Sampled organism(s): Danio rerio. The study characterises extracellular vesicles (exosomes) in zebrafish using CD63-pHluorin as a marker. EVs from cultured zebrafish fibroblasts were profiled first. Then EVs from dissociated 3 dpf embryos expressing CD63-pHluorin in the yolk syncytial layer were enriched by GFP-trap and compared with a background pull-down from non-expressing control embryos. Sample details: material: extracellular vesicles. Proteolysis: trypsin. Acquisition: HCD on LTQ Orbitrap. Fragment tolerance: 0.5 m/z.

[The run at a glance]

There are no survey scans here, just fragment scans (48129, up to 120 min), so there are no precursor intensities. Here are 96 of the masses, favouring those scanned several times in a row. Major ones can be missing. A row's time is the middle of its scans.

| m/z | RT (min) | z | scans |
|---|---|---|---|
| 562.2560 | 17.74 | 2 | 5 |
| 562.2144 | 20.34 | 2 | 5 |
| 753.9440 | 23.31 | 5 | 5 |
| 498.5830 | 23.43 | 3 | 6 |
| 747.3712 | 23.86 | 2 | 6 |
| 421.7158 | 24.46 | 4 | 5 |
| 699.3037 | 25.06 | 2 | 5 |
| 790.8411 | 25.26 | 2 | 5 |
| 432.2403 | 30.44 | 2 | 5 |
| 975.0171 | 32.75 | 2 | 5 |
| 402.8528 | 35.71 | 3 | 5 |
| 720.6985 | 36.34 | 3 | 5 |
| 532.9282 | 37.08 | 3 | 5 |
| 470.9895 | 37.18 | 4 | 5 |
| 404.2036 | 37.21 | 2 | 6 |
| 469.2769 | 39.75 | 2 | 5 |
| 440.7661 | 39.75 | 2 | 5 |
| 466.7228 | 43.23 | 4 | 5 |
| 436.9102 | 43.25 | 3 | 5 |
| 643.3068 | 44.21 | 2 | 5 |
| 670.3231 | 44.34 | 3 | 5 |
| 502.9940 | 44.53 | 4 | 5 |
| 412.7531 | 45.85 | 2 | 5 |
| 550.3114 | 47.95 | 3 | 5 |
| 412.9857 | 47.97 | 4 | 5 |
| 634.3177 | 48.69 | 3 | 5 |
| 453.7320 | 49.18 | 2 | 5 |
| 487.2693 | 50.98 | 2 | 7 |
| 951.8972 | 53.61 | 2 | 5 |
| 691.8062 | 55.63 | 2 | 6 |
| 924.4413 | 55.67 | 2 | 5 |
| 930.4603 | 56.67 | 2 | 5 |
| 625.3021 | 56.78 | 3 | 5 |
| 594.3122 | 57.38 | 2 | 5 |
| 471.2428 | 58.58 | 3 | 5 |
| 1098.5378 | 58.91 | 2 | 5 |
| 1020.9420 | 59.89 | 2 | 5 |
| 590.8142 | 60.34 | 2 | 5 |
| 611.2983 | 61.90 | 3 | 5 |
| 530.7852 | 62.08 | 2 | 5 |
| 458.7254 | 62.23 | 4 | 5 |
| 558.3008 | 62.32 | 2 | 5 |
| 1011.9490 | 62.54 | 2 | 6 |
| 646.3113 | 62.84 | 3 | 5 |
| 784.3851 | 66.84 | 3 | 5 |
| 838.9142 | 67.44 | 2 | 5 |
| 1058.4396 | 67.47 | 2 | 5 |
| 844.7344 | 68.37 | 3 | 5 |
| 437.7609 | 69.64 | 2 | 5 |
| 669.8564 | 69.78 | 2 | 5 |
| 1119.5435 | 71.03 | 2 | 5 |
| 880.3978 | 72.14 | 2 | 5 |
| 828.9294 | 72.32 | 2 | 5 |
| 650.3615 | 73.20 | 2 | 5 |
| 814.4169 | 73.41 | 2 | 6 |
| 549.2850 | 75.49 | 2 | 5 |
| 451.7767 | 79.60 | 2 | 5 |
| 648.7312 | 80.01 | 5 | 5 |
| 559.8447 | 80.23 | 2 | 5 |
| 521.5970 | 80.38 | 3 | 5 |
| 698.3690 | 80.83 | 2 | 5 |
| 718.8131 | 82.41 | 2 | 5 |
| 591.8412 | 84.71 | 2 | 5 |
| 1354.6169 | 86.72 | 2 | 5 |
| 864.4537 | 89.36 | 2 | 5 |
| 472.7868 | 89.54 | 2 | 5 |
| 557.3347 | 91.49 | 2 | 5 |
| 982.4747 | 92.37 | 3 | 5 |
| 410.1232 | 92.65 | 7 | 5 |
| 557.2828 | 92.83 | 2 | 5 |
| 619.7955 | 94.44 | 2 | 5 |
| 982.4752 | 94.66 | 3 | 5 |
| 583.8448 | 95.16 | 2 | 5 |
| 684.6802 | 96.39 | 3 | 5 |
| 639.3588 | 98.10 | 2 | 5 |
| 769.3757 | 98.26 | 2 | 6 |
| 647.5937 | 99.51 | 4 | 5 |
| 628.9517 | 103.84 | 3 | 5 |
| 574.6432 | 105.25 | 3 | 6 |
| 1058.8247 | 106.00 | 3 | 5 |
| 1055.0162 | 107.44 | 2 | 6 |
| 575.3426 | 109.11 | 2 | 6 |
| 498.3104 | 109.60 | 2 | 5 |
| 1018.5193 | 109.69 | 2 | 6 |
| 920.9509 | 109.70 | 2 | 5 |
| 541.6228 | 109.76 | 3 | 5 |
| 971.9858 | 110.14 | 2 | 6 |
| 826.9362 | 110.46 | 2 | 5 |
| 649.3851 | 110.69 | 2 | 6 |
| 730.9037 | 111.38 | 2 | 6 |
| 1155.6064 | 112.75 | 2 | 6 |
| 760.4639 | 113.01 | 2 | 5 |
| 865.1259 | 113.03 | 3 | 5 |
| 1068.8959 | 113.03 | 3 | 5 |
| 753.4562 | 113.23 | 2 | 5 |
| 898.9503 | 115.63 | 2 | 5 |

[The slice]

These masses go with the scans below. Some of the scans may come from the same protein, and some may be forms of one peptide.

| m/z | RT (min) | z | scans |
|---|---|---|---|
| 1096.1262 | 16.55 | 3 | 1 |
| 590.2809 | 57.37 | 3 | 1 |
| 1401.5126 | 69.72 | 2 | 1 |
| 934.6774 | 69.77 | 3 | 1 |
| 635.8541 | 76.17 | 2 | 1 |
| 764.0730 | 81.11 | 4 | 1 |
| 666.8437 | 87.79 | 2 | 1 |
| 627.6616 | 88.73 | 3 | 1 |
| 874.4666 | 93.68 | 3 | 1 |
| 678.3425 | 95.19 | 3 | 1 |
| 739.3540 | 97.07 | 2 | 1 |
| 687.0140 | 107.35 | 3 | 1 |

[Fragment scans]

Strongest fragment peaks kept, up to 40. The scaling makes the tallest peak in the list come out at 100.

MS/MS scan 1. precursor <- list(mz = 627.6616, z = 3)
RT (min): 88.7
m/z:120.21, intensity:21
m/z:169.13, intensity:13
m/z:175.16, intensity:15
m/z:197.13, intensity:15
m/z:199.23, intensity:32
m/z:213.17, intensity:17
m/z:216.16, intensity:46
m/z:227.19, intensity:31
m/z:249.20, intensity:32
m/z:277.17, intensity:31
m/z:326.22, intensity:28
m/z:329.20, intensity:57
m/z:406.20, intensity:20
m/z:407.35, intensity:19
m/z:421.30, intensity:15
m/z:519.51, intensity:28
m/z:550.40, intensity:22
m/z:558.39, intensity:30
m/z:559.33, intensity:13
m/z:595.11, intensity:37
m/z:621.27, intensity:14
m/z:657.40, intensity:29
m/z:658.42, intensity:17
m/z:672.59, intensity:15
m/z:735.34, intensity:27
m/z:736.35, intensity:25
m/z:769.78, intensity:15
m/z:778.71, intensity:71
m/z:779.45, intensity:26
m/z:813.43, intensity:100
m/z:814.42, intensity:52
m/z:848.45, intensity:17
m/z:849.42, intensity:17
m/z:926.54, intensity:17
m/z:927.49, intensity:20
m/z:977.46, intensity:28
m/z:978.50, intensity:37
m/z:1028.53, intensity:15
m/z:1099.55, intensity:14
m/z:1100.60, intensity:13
Interpretation: VPEPDIMATNGVVHFVR
How sure: 99%
Assignments: 120.21 = F immonium, 169.13 = a2+, 175.16 = y1+, 197.13 = b2+, 326.22 = b3+, 329.20 = y5++, 421.30 = y3+, 519.51 = y14+++, 550.40 = y10++, 558.39 = y4+, 559.33 = y4+ 13C, 657.40 = y5+, 672.59 = y12++, 778.71 = y14++, 813.43 = y7+, 814.42 = y7+ 13C, 927.49 = y8+, 1028.53 = y9+, 1099.55 = y10+

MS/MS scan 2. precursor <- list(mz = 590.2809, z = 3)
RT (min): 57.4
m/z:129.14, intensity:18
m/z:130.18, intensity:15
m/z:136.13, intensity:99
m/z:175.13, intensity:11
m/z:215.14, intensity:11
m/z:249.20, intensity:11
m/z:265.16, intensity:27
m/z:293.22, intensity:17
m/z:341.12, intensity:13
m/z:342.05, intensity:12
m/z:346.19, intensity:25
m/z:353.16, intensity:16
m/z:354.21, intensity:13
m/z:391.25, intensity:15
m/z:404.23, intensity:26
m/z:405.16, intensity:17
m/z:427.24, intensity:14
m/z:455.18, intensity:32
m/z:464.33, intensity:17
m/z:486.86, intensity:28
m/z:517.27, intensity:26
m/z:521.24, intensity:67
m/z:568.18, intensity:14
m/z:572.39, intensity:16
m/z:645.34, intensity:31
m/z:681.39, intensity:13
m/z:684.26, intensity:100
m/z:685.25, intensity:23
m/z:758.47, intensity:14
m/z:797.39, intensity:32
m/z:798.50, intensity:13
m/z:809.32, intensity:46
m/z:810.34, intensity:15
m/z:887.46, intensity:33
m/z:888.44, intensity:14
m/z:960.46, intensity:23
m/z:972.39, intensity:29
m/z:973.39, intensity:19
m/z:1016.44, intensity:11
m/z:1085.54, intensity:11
Interpretation: M(ox)HGLPEQYLYGTSTR
How sure: 99%
Assignments: 136.13 = Y immonium, 175.13 = y1+, 341.12 = b6++, 346.19 = y3-NH3+, 455.18 = b4+, 464.33 = y4+, 486.86 = b8++, 521.24 = y5+, 681.39 = b6+, 684.26 = y6+, 685.25 = y6+ 13C, 797.39 = y7+, 798.50 = y7+ 13C, 809.32 = b7+, 810.34 = b7+ 13C, 960.46 = y8+, 972.39 = b8+, 973.39 = b8+ 13C, 1085.54 = b9+

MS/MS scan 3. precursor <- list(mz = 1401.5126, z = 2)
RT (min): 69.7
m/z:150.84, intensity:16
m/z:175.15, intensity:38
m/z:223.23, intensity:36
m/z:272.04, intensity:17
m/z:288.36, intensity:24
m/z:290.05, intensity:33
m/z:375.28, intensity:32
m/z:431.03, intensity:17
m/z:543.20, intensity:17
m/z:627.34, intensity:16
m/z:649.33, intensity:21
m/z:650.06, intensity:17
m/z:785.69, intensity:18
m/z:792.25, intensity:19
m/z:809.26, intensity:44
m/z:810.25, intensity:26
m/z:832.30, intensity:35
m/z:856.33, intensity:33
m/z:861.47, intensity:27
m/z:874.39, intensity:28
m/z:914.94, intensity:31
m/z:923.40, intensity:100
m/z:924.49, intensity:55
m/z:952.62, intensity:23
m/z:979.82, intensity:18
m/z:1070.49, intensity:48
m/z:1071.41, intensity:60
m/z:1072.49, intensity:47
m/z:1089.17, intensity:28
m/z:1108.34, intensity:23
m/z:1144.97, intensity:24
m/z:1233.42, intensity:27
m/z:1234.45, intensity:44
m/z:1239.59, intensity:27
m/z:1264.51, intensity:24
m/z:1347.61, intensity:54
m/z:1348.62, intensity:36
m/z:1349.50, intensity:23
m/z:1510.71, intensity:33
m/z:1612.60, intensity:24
Interpretation: SYEC(cam)SSDC(cam)SDTYNYFNC(cam)C(cam)NSIR
How sure: 99%
Assignments: 175.15 = y1+, 223.23 = a2+, 288.36 = y2+, 375.28 = y3+, 627.34 = b5+, 649.33 = y5+, 809.26 = y6+, 810.25 = y6+ 13C, 923.40 = y7+, 924.49 = y7+ 13C, 1070.49 = y8+, 1233.42 = y9+, 1264.51 = a11+, 1347.61 = y10+, 1348.62 = y10+ 13C, 1510.71 = y11+

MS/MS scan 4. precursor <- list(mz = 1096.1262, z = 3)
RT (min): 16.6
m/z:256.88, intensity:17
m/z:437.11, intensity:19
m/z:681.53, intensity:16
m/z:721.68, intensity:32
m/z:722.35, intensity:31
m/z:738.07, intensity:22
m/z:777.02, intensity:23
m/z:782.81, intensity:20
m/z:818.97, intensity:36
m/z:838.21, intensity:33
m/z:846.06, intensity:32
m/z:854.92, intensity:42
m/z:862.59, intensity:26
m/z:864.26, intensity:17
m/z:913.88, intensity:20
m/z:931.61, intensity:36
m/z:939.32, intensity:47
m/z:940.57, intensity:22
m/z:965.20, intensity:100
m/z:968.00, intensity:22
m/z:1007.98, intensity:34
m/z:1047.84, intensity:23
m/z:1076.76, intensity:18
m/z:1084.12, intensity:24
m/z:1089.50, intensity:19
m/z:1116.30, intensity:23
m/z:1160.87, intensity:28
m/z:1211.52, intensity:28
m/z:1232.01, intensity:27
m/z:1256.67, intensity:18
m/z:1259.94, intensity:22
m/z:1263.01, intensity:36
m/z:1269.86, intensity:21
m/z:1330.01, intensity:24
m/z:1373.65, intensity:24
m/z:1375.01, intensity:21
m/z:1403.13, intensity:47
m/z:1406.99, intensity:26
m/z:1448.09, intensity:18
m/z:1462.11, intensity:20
Interpretation: unassigned

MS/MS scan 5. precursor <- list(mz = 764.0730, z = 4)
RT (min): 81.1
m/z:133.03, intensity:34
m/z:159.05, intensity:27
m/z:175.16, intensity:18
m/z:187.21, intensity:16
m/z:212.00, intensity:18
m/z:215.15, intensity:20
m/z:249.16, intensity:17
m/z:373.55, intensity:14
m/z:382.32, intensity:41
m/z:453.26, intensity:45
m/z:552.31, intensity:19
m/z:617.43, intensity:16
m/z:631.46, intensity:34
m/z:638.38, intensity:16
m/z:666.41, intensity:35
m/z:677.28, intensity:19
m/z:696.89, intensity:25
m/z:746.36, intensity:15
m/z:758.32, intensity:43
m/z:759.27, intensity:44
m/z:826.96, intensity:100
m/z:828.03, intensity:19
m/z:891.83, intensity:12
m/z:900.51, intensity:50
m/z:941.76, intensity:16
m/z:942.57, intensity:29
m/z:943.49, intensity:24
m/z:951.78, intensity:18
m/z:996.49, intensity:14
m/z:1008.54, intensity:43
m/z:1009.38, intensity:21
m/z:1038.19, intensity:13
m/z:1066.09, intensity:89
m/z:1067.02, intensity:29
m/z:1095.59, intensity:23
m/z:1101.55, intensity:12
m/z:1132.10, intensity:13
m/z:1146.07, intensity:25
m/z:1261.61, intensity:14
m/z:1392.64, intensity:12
Interpretation: IYNRPEMYGHMMEFTDDC(cam)PNVYDR
How sure: 99%
Assignments: 175.16 = y1+, 249.16 = a2+, 382.32 = y6++, 453.26 = y3+, 552.31 = y4+, 631.46 = b10++, 666.41 = y5+, 696.89 = b11++, 746.36 = y6-NH3+, 759.27 = p-H2O++++, 826.96 = b13++, 900.51 = b14++, 1008.54 = b16++, 1066.09 = b17++, 1132.10 = y18-H2O++, 1146.07 = b18++, 1261.61 = b10+, 1392.64 = b11+

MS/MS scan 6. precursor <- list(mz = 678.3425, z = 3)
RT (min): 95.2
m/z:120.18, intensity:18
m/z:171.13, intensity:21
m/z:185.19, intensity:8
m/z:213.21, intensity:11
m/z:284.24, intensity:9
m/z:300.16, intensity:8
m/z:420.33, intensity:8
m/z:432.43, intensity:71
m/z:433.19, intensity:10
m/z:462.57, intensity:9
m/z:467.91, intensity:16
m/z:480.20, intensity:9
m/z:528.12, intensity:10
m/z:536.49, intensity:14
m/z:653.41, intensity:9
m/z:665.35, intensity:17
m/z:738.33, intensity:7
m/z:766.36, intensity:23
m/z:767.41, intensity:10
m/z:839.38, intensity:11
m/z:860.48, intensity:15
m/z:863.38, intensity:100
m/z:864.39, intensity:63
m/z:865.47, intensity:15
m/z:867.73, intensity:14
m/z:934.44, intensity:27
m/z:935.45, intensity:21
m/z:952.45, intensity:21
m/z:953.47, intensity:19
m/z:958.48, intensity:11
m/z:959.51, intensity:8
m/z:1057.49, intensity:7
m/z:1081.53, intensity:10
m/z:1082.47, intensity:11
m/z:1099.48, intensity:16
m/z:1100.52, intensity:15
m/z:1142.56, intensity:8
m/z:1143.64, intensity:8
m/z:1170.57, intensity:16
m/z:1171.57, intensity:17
Interpretation: LGEPGHFTLFAPTNAAFDK
How sure: 99%
Assignments: 120.18 = F immonium, 171.13 = b2+, 300.16 = b3+, 420.33 = b8++, 432.43 = y8++, 467.91 = y9++ or b9-H2O++, 480.20 = y4+, 665.35 = y6+, 738.33 = b7+, 766.36 = y7+, 767.41 = y7+ 13C, 839.38 = b8+, 863.38 = y8+, 864.39 = y8+ 13C, 867.73 = y16++, 934.44 = y9+, 952.45 = b9+, 1081.53 = y10+, 1099.48 = b10+, 1170.57 = b11+

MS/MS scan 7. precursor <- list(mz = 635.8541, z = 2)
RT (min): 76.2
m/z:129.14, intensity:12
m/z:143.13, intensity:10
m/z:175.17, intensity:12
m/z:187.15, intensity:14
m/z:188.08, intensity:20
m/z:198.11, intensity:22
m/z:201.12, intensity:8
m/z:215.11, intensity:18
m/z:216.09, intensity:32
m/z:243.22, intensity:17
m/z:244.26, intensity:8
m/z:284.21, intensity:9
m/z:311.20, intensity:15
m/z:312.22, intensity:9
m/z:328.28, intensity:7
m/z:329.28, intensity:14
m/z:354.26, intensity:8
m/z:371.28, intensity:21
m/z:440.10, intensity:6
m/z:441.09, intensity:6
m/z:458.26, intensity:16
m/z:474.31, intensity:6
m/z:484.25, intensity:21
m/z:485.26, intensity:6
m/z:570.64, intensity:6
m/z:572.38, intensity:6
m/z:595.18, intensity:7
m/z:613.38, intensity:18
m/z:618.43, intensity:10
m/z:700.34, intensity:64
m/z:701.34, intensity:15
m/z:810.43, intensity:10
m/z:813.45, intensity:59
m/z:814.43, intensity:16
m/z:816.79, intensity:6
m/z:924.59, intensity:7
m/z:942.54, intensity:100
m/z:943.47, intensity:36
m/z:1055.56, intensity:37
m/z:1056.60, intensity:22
Interpretation: NTIEISELPVR
How sure: 99%
Assignments: 175.17 = y1+, 188.08 = a2+, 198.11 = b2-H2O+, 216.09 = b2+, 311.20 = b3-H2O+, 329.28 = b3+, 354.26 = y3-NH3+, 371.28 = y3+, 440.10 = b4-H2O+, 441.09 = b4-NH3+, 458.26 = b4+, 484.25 = y4+, 485.26 = y4+ 13C, 613.38 = y5+, 700.34 = y6+, 701.34 = y6+ 13C, 813.45 = y7+, 814.43 = y7+ 13C, 924.59 = y8-H2O+, 942.54 = y8+, 943.47 = y8+ 13C, 1055.56 = y9+, 1056.60 = y9+ 13C

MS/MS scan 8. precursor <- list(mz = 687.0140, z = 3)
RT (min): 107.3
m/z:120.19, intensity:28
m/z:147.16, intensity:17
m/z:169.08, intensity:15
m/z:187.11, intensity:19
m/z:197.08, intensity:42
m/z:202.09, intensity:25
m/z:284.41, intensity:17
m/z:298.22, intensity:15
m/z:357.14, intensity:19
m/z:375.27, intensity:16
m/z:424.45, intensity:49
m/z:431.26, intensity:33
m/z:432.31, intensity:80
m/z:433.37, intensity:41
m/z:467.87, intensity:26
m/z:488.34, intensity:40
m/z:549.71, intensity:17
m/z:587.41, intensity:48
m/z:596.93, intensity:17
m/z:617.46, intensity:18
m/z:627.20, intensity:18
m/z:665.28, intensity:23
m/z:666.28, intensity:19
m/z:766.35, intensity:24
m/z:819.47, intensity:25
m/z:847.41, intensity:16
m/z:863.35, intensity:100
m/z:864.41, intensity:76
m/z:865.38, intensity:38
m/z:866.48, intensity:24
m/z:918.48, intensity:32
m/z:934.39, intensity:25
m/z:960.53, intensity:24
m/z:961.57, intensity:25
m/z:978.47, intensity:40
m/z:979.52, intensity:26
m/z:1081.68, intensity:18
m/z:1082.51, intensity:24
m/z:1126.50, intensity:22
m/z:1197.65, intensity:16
Against scan 6, this peptide measures about 26.01 Da heavier. Recurring here: that scan's y6+, y7+, y8+, y8++ and y9+. Shifted by that mass: scan 6's b2+ to 197.08, b9+ to 978.47.
Interpretation: (+26)-LGEPGHFTLFAPTNAAFDK
How sure: 85%
Lower-ranked matches: other (15%)
Assignments: 120.19 = F immonium, 147.16 = y1+, 169.08 = a2+, 197.08 = b2+, 298.22 = a3+, 432.31 = y8++, 467.87 = y9++, 665.28 = y6+, 766.35 = y7+, 847.41 = b8-H2O+, 863.35 = y8+, 934.39 = y9+, 960.53 = y18++, 978.47 = b9+, 979.52 = b9+ 13C

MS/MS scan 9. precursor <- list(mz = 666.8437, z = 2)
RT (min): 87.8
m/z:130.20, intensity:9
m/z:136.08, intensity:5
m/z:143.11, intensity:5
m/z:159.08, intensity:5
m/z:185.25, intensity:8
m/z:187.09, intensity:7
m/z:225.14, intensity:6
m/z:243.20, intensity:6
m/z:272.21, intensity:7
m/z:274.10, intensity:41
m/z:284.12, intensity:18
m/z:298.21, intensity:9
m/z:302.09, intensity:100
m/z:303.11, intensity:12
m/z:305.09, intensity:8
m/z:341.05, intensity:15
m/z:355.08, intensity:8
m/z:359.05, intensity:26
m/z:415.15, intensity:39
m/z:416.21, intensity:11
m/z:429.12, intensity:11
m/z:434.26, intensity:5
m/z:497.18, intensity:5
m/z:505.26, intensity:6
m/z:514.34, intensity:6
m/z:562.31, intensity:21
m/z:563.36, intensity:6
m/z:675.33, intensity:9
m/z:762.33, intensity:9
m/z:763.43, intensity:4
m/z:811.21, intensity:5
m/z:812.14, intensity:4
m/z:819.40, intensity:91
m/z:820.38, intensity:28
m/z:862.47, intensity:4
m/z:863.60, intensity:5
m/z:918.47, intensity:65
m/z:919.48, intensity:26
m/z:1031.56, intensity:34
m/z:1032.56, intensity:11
Interpretation: DWLVGSLGAESAK
How sure: 99%
Assignments: 159.08 = W immonium, 274.10 = a2+, 284.12 = b2-H2O+, 302.09 = b2+, 305.09 = y3+, 415.15 = b3+, 434.26 = y4+, 497.18 = b4-NH3+, 505.26 = y5+, 514.34 = b4+, 562.31 = y6+, 563.36 = y6+ 13C, 675.33 = y7+, 762.33 = y8+, 763.43 = y8+ 13C, 819.40 = y9+, 820.38 = y9+ 13C, 918.47 = y10+, 919.48 = y10+ 13C, 1031.56 = y11+, 1032.56 = y11+ 13C

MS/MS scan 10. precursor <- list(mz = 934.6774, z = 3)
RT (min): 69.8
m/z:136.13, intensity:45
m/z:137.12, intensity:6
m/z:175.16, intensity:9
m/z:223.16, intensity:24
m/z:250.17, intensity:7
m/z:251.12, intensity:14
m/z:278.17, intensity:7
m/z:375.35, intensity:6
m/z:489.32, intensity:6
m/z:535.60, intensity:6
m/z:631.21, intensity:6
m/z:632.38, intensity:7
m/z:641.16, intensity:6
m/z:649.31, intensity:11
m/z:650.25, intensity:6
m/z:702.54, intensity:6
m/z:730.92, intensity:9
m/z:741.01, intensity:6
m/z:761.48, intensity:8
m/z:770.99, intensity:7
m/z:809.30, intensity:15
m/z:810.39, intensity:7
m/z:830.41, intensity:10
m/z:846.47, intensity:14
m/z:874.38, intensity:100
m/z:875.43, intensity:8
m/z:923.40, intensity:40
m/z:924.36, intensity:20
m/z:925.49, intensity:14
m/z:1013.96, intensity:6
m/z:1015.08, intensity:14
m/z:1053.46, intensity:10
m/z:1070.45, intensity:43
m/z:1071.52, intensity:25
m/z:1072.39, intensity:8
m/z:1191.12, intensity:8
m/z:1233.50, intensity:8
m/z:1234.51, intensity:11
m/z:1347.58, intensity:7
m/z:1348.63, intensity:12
Same neutral mass as scan 3, in a different charge state and at about the same time. The peaks in common include that scan's y1+, y3+, y5+, y6+, y7+, y8+, y9+ and y10+.
Interpretation: SYEC(cam)SSDC(cam)SDTYNYFNC(cam)C(cam)NSIR
How sure: 99%
Assignments: 136.13 = Y immonium, 175.16 = y1+, 223.16 = a2+, 251.12 = b2+, 375.35 = y3+, 489.32 = y4+, 535.60 = y8++, 631.21 = y5-H2O+, 632.38 = y5-NH3+, 649.31 = y5+, 650.25 = y5+ 13C, 809.30 = y6+, 810.39 = y6+ 13C, 923.40 = y7+, 924.36 = y7+ 13C, 1053.46 = y8-NH3+, 1070.45 = y8+, 1071.52 = y8+ 13C, 1233.50 = y9+, 1347.58 = y10+

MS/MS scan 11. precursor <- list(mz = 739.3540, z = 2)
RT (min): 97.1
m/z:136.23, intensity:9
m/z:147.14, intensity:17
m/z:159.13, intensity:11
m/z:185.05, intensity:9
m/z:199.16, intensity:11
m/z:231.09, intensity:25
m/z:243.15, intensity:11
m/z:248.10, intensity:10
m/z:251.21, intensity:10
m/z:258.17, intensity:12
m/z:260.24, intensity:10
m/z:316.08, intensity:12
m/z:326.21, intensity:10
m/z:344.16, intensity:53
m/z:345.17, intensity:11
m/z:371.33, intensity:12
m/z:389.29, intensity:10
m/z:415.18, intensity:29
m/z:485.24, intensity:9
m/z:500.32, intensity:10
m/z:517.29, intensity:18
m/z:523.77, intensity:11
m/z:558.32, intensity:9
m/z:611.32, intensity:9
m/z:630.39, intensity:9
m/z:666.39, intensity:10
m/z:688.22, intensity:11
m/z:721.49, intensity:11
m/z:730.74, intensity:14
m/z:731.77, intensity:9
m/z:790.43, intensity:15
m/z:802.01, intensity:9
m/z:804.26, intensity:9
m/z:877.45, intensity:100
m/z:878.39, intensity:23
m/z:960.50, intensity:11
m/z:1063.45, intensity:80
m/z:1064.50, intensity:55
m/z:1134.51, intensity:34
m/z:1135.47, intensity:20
Interpretation: DDLAWSC(cam)LQELK
How sure: 99%
Assignments: 147.14 = y1+, 159.13 = W immonium, 231.09 = b2+, 243.15 = y2-NH3+, 260.24 = y2+, 316.08 = a3+, 326.21 = b3-H2O+, 344.16 = b3+, 371.33 = y3-H2O+, 389.29 = y3+, 415.18 = b4+, 500.32 = y4-NH3+, 517.29 = y4+, 630.39 = y5+, 688.22 = b6+, 790.43 = y6+, 877.45 = y7+, 878.39 = y7+ 13C, 1063.45 = y8+, 1064.50 = y8+ 13C, 1134.51 = y9+, 1135.47 = y9+ 13C

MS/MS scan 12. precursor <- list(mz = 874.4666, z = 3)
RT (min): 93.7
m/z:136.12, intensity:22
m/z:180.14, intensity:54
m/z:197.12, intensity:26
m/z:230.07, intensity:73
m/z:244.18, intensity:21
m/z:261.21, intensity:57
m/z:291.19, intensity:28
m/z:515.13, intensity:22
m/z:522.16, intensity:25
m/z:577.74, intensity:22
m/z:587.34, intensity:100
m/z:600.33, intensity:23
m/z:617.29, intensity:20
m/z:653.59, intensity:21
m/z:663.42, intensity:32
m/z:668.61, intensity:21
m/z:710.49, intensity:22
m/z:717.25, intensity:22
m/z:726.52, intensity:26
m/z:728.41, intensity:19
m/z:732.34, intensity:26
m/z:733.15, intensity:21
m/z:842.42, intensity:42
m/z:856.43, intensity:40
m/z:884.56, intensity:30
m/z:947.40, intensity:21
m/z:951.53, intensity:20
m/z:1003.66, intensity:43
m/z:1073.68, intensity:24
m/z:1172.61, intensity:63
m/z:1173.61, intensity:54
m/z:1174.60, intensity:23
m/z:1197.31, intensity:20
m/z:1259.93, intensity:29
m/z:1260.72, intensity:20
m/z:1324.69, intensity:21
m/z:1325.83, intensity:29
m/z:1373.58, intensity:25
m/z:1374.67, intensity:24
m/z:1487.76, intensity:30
Interpretation: unassigned

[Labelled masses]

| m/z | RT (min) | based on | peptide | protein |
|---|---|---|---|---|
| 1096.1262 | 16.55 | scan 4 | unknown | - |
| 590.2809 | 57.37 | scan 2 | M(ox)HGLPEQYLYGTSTR | top2b |
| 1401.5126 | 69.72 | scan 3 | SYEC(cam)SSDC(cam)SDTYNYFNC(cam)C(cam)NSIR | crygmxl2 |
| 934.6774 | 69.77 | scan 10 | SYEC(cam)SSDC(cam)SDTYNYFNC(cam)C(cam)NSIR | crygmxl2 |
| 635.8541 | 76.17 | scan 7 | NTIEISELPVR | top2b |
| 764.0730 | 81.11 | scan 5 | IYNRPEMYGHMMEFTDDC(cam)PNVYDR | crygmxl2 |
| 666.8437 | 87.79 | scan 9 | DWLVGSLGAESAK | top2b |
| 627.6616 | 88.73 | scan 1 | VPEPDIMATNGVVHFVR | postnb |
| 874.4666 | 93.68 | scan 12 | unknown | - |
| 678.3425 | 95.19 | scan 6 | LGEPGHFTLFAPTNAAFDK | postnb |
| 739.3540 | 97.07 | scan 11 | DDLAWSC(cam)LQELK | emc2 |
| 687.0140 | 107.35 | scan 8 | (+26)-LGEPGHFTLFAPTNAAFDK | postnb |

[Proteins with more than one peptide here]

- Scans 1, 6 and 8: 2 peptides of Periostin (postnb, A0A0R4IS83). These scans cover residues 263-281 and 609-625 of its 797 residues.
- Scans 2, 7 and 9: 3 peptides of DNA topoisomerase 2 (top2b, Q1LUT2). These scans cover residues 697-711, 939-949 and 1055-1067 of its 1618 residues.
- Scans 3, 5 and 10: 2 peptides of Crystallin, gamma MX,-like 2 (crygmxl2, Q4VBU2). These scans cover residues 16-37 and 93-116 of its 176 residues.